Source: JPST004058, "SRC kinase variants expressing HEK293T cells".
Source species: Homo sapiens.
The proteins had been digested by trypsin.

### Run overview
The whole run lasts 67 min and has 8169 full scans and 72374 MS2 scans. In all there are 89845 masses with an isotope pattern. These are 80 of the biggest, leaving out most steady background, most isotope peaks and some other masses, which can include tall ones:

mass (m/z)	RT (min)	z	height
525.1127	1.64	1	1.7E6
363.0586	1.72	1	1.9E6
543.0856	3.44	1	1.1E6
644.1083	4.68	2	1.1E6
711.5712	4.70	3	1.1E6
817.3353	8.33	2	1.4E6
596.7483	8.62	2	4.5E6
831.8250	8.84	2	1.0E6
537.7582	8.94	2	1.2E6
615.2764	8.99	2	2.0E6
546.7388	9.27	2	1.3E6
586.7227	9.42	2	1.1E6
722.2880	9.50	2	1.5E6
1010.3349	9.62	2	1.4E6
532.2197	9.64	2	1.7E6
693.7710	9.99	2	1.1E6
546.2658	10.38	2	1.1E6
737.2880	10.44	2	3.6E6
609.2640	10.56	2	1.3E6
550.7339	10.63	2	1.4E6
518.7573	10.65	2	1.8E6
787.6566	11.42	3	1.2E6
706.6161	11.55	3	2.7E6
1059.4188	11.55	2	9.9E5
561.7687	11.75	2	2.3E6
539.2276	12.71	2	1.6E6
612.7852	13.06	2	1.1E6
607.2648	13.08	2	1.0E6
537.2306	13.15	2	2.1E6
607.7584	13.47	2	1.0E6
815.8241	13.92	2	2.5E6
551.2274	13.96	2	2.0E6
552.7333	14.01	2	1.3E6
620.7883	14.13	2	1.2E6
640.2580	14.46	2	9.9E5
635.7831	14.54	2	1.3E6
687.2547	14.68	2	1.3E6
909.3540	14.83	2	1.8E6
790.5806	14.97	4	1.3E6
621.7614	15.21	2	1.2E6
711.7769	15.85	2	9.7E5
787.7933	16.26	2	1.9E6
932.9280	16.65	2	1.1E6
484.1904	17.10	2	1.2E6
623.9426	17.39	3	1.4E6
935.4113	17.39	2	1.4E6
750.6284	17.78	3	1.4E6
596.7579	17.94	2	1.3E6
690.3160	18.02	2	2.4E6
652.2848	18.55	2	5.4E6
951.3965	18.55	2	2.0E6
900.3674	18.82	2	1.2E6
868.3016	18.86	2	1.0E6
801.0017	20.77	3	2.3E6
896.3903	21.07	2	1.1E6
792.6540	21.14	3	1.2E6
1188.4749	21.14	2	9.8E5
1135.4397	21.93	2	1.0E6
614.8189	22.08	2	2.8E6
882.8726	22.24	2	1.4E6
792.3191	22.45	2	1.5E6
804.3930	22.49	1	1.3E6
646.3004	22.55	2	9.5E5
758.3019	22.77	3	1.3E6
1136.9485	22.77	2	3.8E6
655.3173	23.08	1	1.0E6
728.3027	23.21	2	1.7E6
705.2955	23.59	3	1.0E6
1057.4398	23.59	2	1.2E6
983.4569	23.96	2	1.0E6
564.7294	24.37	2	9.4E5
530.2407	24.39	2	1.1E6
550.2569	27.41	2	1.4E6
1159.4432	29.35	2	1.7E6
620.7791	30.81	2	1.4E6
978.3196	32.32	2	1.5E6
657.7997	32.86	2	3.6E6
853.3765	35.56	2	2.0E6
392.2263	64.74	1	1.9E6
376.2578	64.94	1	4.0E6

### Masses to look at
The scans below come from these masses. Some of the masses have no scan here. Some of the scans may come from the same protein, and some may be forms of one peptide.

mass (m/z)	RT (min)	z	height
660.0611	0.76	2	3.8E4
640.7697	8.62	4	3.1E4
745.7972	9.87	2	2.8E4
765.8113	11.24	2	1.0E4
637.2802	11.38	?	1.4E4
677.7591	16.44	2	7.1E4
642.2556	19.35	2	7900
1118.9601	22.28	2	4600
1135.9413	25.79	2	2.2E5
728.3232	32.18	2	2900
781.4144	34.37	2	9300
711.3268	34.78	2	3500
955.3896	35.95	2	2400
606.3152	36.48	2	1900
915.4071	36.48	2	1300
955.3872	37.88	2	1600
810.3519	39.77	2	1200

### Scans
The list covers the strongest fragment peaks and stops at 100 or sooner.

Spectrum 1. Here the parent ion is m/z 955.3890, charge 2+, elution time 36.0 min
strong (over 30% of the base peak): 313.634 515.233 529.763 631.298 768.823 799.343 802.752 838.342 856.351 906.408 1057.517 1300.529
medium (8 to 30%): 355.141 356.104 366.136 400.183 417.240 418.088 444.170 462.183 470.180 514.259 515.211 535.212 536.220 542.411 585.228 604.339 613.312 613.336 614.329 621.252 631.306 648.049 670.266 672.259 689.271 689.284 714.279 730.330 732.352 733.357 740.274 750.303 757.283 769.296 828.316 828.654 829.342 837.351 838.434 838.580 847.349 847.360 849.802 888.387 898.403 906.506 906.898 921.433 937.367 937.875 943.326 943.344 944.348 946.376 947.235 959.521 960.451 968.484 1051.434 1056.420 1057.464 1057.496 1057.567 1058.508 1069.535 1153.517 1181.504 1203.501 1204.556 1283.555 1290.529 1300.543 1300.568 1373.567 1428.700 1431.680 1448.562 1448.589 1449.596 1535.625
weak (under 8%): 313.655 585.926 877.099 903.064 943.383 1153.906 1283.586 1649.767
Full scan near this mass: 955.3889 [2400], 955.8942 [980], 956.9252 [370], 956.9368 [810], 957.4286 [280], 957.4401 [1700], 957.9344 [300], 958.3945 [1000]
Fragment assignments: 417.24 = y3 +LER | 828.32 = y6 +S(+79.97)DE | 943.34 = y7 +D | 1056.42 = y8 +L | 1203.50 = y9 +F | 1290.53 = y10 +S | 689.28 = y11++ +S | 1448.59 = y12 +A | 1535.63 = y13 +S | 847.35 = y15++ +AS | 462.18 = b5 | 730.33 = y6-H3PO4 | 838.34 = y15-H2O++ | 444.17 = b5-H2O | 515.21 = b6-H2O | 689.27 = b8-H2O | 906.41 = prec-H3PO4++ | 946.38 = prec-H2O++ | 944.35 = y7 isotope | 1449.60 = y12 isotope
Candidates:
1. TDASSASSFLDS(+79.97)DELER 0.99

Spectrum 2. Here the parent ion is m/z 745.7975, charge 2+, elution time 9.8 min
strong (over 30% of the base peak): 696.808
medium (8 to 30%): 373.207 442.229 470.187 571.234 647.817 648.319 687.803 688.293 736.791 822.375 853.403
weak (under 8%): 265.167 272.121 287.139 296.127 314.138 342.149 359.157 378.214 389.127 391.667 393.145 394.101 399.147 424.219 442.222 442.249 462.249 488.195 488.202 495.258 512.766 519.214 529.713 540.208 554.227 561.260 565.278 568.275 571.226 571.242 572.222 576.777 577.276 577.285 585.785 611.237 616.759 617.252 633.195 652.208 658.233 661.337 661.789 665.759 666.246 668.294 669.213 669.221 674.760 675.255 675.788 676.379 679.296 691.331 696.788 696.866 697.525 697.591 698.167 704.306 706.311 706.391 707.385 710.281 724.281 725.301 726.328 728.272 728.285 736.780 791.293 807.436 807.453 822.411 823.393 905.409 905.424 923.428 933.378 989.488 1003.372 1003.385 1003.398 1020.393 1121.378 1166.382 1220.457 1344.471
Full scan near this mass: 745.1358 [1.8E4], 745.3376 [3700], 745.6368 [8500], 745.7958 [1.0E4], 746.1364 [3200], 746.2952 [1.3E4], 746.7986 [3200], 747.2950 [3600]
Fragment assignments: 373.21 = y3 +PEK | 540.21 = y4 +S(+79.97) | 668.29 = y5 +K | 822.38 = y7 +PG | 1003.39 = y8 +T(+79.97) | 674.76 = y11++ +ESE | 710.28 = y12++ +A | 272.12 = b3 +AAE | 359.16 = b4 +S | 488.20 = b5 +E | 669.21 = b6 +T(+79.97) | 1344.47 = b12 | 442.23 = y4-H3PO4 | 905.41 = y8-H3PO4 | 665.76 = y11-H2O++ | 666.25 = y11-NH3++ | 470.19 = b5-H2O | 571.23 = b6-H3PO4 | 725.30 = b8-H3PO4 | 853.40 = b9-H3PO4 | 933.38 = b9-H2O | 1020.39 = b10-H3PO4 | 696.81 = prec-H3PO4++ | 736.79 = prec-H2O++ | 394.10 = S(+79.97)PE internal | 675.26 = y11++ isotope
Candidates:
1. AAESET(+79.97)PGKS(+79.97)PEK 0.95

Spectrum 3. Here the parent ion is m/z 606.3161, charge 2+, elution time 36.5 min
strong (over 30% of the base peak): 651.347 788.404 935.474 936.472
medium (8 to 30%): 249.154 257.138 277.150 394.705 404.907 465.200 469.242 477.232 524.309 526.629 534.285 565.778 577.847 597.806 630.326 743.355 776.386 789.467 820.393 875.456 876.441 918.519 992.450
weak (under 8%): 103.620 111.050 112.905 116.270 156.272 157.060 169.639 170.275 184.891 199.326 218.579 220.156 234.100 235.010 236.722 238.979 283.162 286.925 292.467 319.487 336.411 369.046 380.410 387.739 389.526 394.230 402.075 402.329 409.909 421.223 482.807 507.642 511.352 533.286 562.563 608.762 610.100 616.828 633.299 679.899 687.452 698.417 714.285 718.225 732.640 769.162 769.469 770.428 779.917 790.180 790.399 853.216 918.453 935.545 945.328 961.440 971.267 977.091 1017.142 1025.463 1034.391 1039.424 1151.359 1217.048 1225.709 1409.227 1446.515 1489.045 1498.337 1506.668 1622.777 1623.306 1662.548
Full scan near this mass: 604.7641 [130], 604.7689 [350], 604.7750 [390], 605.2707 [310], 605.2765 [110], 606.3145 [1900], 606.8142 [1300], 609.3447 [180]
Fragment assignments: none
Candidates: no peptide assigned

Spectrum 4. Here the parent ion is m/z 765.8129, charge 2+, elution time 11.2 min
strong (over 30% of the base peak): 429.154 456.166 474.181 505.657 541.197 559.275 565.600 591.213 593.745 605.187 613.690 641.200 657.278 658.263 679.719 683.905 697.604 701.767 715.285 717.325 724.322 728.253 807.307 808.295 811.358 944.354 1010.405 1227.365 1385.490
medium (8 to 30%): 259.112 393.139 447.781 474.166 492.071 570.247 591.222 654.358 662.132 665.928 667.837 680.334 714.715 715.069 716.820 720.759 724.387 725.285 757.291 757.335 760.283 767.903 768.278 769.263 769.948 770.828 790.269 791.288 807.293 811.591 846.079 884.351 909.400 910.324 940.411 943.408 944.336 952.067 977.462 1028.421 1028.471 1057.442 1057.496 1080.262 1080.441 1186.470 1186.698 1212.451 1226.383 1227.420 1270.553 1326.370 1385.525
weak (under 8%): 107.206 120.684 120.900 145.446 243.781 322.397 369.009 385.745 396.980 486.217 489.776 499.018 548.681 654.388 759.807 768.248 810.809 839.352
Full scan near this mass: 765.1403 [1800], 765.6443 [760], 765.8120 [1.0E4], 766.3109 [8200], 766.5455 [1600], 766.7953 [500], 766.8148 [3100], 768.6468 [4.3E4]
Fragment assignments: 591.22 = y4 | 807.29 = y6 +SE | 944.35 = y7 +H | 1057.44 = y8 +I | 1186.47 = y9 +E | 593.75 = y9++ | 658.26 = y10++ +E | 715.29 = y11++ +N | 474.18 = b4 | 724.32 = b6 +IH | 811.36 = b7 +S | 940.41 = b8 +E | 790.27 = y6-NH3 | 456.17 = b4-H2O | 570.25 = b5-NH3 | 1010.41 = b9-NH3 | 716.82 = prec-H3PO4++ | 757.29 = prec-NH3++ | 486.22 = NEEI internal | 717.33 = prec-H3PO4++ isotope
Candidates:
1. TNEEIHSESY(+79.97)NK 0.99

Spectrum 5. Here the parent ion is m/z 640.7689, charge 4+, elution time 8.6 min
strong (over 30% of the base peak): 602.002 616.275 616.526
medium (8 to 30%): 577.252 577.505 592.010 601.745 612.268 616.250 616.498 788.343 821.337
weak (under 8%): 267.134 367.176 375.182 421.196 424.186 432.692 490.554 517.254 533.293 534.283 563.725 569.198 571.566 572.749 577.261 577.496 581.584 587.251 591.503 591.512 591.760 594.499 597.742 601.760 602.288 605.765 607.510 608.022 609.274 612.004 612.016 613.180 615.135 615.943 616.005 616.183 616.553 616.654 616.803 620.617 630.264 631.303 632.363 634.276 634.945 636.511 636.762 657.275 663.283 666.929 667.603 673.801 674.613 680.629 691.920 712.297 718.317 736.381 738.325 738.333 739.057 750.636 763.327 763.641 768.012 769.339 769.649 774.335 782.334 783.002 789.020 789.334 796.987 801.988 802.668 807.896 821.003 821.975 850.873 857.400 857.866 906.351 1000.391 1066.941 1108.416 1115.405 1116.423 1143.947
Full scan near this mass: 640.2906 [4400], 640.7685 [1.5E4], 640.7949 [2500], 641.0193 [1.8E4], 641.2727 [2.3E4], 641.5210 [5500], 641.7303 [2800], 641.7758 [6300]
Fragment assignments: 375.18 = y6++ | 432.69 = y7++ +D | 666.93 = y18+++ | 750.64 = y20+++ +NH | 769.65 = y21+++ +G | 801.99 = y22+++ +P | 601.75 = y22++++ | 821.00 = y23+++ +G | 906.35 = b18++ | 1115.41 = b22++ | 424.19 = y7-NH3++ | 1116.42 = y20-H2O++ | 616.28 = prec-H3PO4++++ | 636.51 = prec-NH3++++ | 616.53 = prec-H3PO4++++ isotope | 636.76 = prec-NH3++++ isotope
Candidates:
1. VGPGNHGTEGS(+79.97)GGERHSDTDSDRR 0.35
2. VGPGNHGT(+79.97)EGSGGERHSDTDSDRR 0.30
3. VGPGNHGTEGSGGERHS(+79.97)DTDSDRR 0.25
The doubt is over which residue is modified.

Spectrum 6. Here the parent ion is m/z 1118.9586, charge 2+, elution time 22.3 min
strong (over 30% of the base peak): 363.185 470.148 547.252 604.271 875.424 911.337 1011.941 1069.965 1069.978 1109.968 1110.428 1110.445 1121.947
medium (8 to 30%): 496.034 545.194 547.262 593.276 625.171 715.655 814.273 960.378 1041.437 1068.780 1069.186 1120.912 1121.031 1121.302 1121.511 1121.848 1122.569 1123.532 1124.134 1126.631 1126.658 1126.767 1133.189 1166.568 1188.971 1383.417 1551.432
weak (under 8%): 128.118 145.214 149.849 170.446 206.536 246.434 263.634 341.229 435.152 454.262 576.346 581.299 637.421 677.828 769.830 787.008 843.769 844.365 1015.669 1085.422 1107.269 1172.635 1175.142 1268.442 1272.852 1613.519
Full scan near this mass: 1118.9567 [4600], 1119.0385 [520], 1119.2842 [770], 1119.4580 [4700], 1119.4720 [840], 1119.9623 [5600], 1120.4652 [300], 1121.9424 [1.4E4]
Fragment assignments: 363.19 = y3 +SEK | 593.28 = y5 +TE | 547.25 = b6 | 604.27 = b7 +G | 1069.98 = prec-H3PO4++ | 1109.97 = prec-H2O++ | 1110.45 = prec-NH3++
Candidates:
1. TGGPAYGPSSDVSTAS(+79.97)ETESEK 0.20
2. TGGPAYGPSSDVS(+79.97)TASETESEK 0.15
3. TGGPAYGPSSDVST(+79.97)ASETESEK 0.10
4. something else 0.55
The doubt is over which residue is modified.

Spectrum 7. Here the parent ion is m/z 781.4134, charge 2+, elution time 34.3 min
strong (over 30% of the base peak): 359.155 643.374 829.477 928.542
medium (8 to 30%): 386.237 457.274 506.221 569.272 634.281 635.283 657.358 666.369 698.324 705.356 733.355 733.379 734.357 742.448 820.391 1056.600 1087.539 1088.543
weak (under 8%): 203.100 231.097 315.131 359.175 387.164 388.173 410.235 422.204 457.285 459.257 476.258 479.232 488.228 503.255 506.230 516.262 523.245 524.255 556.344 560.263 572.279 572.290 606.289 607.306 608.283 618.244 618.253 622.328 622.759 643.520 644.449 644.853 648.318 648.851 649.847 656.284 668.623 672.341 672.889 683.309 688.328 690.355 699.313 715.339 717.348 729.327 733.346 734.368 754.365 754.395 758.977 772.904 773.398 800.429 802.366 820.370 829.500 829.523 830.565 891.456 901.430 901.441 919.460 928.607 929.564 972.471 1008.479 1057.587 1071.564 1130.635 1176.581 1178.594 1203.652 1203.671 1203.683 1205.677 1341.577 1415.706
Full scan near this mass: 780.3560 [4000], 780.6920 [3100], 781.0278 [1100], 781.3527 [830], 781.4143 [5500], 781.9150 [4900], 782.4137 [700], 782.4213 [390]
Fragment assignments: 386.24 = y4 | 457.27 = y5 +A | 556.34 = y6 +V | 643.37 = y7 +S | 742.45 = y8 +V | 829.48 = y9 +S | 928.54 = y10 +V | 1056.60 = y11 +Q | 1203.67 = y12 +F | 666.37 = y13++ +Q | 231.10 = b2 +TE | 359.16 = b3 +Q | 506.22 = b4 +F | 634.28 = b5 +Q | 733.36 = b6 +V | 820.39 = b7 +S | 919.46 = b8 +V | 1176.58 = b11 +SVA | 1415.71 = b14 +PAA | 657.36 = y13-H2O++ | 715.34 = b6-H2O | 802.37 = b7-H2O | 901.44 = b8-H2O | 1087.54 = b10-H2O | 203.10 = a2 | 606.29 = a5 | 705.36 = a6 | 891.46 = a8 | 772.90 = prec-NH3++ | 503.26 = QFQV internal | 1088.54 = b10-H2O isotope
Candidates:
1. TEQFQVSVSVAPAAK 0.99

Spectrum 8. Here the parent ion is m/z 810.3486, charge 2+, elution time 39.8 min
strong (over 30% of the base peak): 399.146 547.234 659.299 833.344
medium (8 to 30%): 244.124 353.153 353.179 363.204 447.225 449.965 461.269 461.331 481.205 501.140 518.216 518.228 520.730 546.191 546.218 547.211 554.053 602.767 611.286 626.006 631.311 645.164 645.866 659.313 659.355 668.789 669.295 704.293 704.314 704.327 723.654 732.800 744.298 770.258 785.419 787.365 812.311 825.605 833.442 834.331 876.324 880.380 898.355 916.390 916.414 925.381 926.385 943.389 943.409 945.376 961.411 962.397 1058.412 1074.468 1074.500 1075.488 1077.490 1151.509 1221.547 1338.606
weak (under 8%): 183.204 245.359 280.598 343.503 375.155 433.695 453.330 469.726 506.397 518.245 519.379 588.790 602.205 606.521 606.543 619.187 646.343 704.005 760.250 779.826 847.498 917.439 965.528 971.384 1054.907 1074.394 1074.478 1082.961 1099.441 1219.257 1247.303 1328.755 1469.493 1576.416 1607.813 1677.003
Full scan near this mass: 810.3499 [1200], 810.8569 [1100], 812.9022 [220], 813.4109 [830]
Fragment assignments: 461.27 = y4 | 704.29 = y5 +Y(+79.97) | 833.34 = y6 +E | 961.41 = y7 +Q | 481.21 = y7++ | 1074.48 = y8 +L | 1221.55 = y9 +F | 611.29 = y9++ | 668.79 = y10++ +D | 704.31 = y11++ +A | 399.15 = b4 | 546.22 = b5 +F | 659.30 = b6 +L | 787.37 = b7 +Q | 916.41 = b8 +E | 943.39 = y7-H2O | 602.77 = y9-NH3++ | 631.31 = a6 | 447.23 = ADFL internal | 501.14 = QEY(+79.97) internal | 669.30 = y10++ isotope | 1075.49 = y8 isotope
Candidates:
1. (-17.03)-QTADFLQEY(+79.97)VTNK 0.99

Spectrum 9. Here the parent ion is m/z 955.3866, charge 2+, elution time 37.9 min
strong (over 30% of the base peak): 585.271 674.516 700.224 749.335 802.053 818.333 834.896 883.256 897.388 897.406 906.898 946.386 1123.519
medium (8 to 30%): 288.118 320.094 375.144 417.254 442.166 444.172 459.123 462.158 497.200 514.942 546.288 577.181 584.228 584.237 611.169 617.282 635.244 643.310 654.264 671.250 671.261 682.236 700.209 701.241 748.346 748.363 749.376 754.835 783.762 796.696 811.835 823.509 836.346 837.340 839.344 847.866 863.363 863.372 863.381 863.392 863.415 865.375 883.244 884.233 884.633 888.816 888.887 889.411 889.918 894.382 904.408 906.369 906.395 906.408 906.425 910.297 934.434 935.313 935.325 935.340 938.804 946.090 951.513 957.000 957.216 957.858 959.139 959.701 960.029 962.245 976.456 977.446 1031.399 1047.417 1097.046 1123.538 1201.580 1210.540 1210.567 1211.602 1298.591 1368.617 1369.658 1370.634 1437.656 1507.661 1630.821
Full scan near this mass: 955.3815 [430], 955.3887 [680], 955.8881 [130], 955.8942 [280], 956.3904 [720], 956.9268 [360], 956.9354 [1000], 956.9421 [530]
Fragment assignments: 546.29 = y4 | 748.35 = y6 +SD | 863.37 = y7 +D | 976.46 = y8 +L | 1123.52 = y9 +F | 1210.57 = y10 +S | 1368.62 = y12 +AS | 811.84 = y14++ +SS(+79.97) | 288.12 = b3 +TDA | 375.14 = b4 +S | 700.22 = b7 +S(+79.97)AS | 1047.42 = b10 +SFL | 643.31 = y5-H2O | 1437.66 = y13-H3PO4 | 444.17 = b5-H3PO4 | 836.35 = b9-H3PO4 | 906.40 = prec-H3PO4++ | 946.39 = prec-H2O++ | 906.90 = prec-H3PO4++ isotope
Candidates:
1. TDASS(+79.97)ASSFLDSDELER 0.80
2. TDASSAS(+79.97)SFLDSDELER 0.10
3. TDAS(+79.97)SASSFLDSDELER 0.05
The doubt is over which residue is modified.

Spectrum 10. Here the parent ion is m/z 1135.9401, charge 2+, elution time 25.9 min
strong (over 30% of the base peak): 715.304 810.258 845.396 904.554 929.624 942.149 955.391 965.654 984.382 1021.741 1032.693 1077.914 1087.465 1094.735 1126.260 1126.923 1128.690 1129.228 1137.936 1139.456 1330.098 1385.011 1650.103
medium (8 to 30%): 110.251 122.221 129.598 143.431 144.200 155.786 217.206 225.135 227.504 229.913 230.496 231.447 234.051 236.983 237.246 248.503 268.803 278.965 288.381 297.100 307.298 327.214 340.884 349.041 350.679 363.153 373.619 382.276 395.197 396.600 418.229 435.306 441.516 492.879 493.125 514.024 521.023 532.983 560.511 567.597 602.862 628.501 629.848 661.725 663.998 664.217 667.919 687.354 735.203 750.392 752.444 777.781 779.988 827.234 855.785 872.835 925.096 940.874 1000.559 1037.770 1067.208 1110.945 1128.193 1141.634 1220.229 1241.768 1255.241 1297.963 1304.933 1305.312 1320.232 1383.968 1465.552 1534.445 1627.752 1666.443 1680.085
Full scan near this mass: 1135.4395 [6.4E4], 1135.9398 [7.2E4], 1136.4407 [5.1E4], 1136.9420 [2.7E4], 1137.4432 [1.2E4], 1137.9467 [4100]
Fragment assignments: none
Candidates: unassigned

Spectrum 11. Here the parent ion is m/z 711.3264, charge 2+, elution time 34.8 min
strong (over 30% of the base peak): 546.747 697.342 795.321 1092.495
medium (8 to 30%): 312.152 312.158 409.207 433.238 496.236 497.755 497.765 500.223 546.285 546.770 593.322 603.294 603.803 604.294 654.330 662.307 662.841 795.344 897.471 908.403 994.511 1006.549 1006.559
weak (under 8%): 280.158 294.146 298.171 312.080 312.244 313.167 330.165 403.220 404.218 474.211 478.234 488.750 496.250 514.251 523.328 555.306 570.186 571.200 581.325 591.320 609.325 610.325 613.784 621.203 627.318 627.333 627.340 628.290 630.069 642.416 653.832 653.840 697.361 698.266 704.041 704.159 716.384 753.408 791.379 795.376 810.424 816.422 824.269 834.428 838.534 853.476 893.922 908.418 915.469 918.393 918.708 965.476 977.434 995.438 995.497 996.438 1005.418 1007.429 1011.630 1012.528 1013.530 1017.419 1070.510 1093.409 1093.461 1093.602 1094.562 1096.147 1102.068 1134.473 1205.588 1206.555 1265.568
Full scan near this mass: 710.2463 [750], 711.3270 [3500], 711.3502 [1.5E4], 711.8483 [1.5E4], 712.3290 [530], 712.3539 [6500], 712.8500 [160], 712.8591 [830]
Fragment assignments: 698.27 = y5 | 795.32 = y6 +P | 908.40 = y7 +L | 995.44 = y8 +S | 1092.50 = y9 +P | 546.75 = y9++ | 603.29 = y10++ +I | 330.17 = b3 +ESI | 514.25 = b5 +PS | 627.33 = b6 +L | 697.34 = y6-H3PO4 | 810.42 = y7-H3PO4 | 897.47 = y8-H3PO4 | 977.43 = y8-H2O | 994.51 = y9-H3PO4 | 497.77 = y9-H3PO4++ | 312.16 = b3-H2O | 409.21 = b4-H2O | 496.24 = b5-H2O | 609.33 = b6-H2O | 834.43 = b8-H2O
Candidates:
1. ESIPSLPQS(+79.97)PMR 0.99

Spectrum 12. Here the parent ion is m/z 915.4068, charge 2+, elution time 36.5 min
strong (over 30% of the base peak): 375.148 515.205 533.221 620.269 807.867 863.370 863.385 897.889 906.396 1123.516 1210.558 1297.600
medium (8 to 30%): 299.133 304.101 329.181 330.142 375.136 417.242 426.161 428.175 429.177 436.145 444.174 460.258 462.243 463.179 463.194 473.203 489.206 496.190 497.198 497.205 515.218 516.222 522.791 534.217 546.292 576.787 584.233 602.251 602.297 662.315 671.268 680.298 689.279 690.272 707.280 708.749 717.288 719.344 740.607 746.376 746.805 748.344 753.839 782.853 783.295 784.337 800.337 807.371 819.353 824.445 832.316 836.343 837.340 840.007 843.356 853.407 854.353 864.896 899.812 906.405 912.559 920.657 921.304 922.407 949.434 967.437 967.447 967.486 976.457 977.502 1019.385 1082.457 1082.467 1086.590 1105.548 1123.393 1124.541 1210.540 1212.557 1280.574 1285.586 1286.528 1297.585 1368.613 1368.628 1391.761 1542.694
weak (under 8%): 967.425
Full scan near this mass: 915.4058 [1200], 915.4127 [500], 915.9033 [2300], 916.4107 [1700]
Compared with scan 1, the neutral mass is about 79.96 Da lighter. Shared peaks include scan 1's y3. Shifted by that mass: scan 1's y6 to 748.34, y7 to 863.37, y8 to 976.46, y9 to 1123.52, y10 to 1210.56.
Fragment assignments: 417.24 = y3 +LER | 546.29 = y4 +E | 748.34 = y6 +SD | 863.37 = y7 +D | 976.46 = y8 +L | 1123.52 = y9 +F | 1210.56 = y10 +S | 1297.59 = y11 +S | 1368.63 = y12 +A | 1542.69 = y14 +SS | 807.37 = y15++ +A | 864.90 = y16++ +D | 375.15 = b4 | 533.22 = b6 +SA | 707.28 = b8 +SS | 854.35 = b9 +F | 967.44 = b10 +L | 1082.47 = b11 +D | 1280.57 = y11-NH3 | 444.17 = b5-H2O | 515.21 = b6-H2O | 602.25 = b7-H2O | 689.28 = b8-H2O | 836.34 = b9-H2O | 949.43 = b10-H2O | 906.41 = prec-H2O++
Candidates:
1. TDASSASSFLDSDELER 0.99

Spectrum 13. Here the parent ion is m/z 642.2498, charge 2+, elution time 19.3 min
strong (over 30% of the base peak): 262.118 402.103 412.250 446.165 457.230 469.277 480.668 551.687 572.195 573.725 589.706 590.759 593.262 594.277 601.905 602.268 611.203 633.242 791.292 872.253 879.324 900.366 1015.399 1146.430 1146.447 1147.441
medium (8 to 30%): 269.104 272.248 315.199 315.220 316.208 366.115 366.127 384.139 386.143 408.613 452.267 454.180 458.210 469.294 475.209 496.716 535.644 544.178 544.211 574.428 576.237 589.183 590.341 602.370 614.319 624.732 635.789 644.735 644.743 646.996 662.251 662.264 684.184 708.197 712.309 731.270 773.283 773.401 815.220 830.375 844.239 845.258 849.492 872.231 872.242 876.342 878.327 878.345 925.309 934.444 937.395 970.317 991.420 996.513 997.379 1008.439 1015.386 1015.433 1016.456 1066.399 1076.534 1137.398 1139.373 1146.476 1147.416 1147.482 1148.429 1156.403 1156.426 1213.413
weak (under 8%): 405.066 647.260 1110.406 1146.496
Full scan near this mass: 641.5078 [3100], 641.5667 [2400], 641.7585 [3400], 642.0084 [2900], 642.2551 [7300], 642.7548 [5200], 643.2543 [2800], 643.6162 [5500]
Fragment assignments: 315.20 = y3 +PAK | 412.25 = y4 +P | 469.28 = y5 +G | 712.31 = y6 +Y(+79.97) | 900.37 = y8 +GM | 1015.40 = y9 +D | 1146.43 = y10 +M | 573.73 = y10++ | 269.10 = b2 +HM | 384.14 = b3 +D | 572.20 = b5 +GM | 815.22 = b6 +Y(+79.97) | 872.24 = b7 +G | 1137.40 = b10 +PPA | 997.38 = y9-H2O | 366.13 = b3-H2O | 593.26 = prec-H3PO4++ | 633.24 = prec-H2O++
Candidates:
1. HMDGMY(+79.97)GPPAK 0.99

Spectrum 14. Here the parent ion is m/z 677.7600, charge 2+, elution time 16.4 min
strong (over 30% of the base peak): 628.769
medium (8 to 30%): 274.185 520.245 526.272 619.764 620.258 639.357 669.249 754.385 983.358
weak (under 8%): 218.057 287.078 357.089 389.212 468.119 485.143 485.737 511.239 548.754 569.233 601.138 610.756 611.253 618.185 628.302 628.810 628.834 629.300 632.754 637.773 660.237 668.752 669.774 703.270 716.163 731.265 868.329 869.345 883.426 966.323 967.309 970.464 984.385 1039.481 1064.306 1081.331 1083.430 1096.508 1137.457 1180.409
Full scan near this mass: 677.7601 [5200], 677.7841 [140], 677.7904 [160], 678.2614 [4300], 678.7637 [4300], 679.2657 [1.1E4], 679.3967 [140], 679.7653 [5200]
Fragment assignments: 274.19 = y2 +VR | 389.21 = y3 +D | 526.27 = y4 +H | 639.36 = y5 +L | 754.39 = y6 +D | 883.43 = y7 +E | 970.46 = y8 +S | 485.74 = y8++ | 1137.46 = y9 +S(+79.97) | 569.23 = y9++ | 218.06 = b2 +C(+57.02)G | 601.14 = b5 +S(+79.97)SE | 716.16 = b6 +D | 1081.33 = b9 +LHD | 1180.41 = b10 +V | 1039.48 = y9-H3PO4 | 520.25 = y9-H3PO4++ | 1096.51 = y10-H3PO4 | 548.75 = y10-H3PO4++ | 287.08 = b3-H3PO4 | 618.19 = b6-H3PO4 | 731.27 = b7-H3PO4 | 868.33 = b8-H3PO4 | 983.36 = b9-H3PO4 | 628.77 = prec-H3PO4++ | 668.75 = prec-H2O++ | 669.25 = prec-NH3++
Candidates:
1. C(+57.02)GS(+79.97)SEDLHDVR 0.99

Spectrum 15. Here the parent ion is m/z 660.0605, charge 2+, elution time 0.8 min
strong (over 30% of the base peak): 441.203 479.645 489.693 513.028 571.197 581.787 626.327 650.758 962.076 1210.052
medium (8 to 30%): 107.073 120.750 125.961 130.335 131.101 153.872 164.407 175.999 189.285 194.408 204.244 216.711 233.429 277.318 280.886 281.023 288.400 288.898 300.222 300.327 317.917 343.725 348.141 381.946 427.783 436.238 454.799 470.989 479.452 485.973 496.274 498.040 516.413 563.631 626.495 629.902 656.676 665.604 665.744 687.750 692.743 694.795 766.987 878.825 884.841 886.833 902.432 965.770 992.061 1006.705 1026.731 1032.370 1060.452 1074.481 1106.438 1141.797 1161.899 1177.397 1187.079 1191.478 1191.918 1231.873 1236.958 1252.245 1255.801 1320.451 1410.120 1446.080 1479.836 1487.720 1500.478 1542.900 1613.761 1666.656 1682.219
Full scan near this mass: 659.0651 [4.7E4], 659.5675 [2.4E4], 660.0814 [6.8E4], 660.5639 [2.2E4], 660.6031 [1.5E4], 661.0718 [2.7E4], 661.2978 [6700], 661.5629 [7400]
Fragment assignments: none
Candidates: unknown

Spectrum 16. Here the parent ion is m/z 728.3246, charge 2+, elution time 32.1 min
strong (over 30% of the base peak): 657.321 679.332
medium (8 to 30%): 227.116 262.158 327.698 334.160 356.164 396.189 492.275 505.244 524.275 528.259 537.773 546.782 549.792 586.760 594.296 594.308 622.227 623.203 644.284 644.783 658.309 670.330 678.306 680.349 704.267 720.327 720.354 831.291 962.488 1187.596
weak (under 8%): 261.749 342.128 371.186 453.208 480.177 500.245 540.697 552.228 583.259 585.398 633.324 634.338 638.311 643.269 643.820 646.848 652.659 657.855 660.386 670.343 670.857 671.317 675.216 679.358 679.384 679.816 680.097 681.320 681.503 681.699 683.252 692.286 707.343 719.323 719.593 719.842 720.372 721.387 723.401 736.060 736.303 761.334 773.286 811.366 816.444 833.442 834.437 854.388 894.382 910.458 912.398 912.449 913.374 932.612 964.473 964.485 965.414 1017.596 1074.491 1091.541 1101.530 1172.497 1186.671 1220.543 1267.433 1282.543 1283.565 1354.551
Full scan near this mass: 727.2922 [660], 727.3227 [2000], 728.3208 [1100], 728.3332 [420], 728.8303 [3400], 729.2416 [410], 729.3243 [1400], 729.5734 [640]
Fragment assignments: 633.32 = y5 | 720.35 = y6 +S | 833.44 = y7 +L | 962.49 = y8 +E | 1187.60 = y10 +PQ | 594.30 = y10++ | 623.20 = b5 | 736.30 = b6 +L | 396.19 = b4-H3PO4 | 638.31 = b6-H3PO4 | 854.39 = b8-H3PO4 | 679.33 = prec-H3PO4++ | 719.32 = prec-H2O++
Candidates:
1. TS(+79.97)PQELSEELSR 0.80
2. T(+79.97)SPQELSEELSR 0.15
The doubt is over which residue is modified.

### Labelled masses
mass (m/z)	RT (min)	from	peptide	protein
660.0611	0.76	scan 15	unassigned	-
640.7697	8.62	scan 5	VGPGNHGTEGS(+79.97)GGERHSDTDSDRR (site uncertain)	SEC62
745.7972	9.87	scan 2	AAESET(+79.97)PGKS(+79.97)PEK	RSL1D1
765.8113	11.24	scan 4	TNEEIHSESY(+79.97)NK	BOD1L1
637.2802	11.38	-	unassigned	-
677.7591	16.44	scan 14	C(+57.02)GS(+79.97)SEDLHDVR	a variant or close relative of HDGFL2
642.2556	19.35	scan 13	HMDGMY(+79.97)GPPAK	ARID1B
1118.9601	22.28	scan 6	TGGPAYGPSSDVSTAS(+79.97)ETESEK (only a guess)	FXR2, if the peptide is right
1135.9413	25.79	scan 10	unassigned	-
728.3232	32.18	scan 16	TS(+79.97)PQELSEELSR (site uncertain)	NEDD4L
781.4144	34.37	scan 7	TEQFQVSVSVAPAAK	ITIH4 of Bos taurus, a contaminant
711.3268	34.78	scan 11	ESIPSLPQS(+79.97)PMR	KMT2C
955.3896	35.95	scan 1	TDASSASSFLDS(+79.97)DELER	RBM39
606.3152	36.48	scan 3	unassigned	-
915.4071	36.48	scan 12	TDASSASSFLDSDELER	RBM39
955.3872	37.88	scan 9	TDASS(+79.97)ASSFLDSDELER (site uncertain)	RBM39
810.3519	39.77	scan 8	(-17.03)-QTADFLQEY(+79.97)VTNK	AKAP8L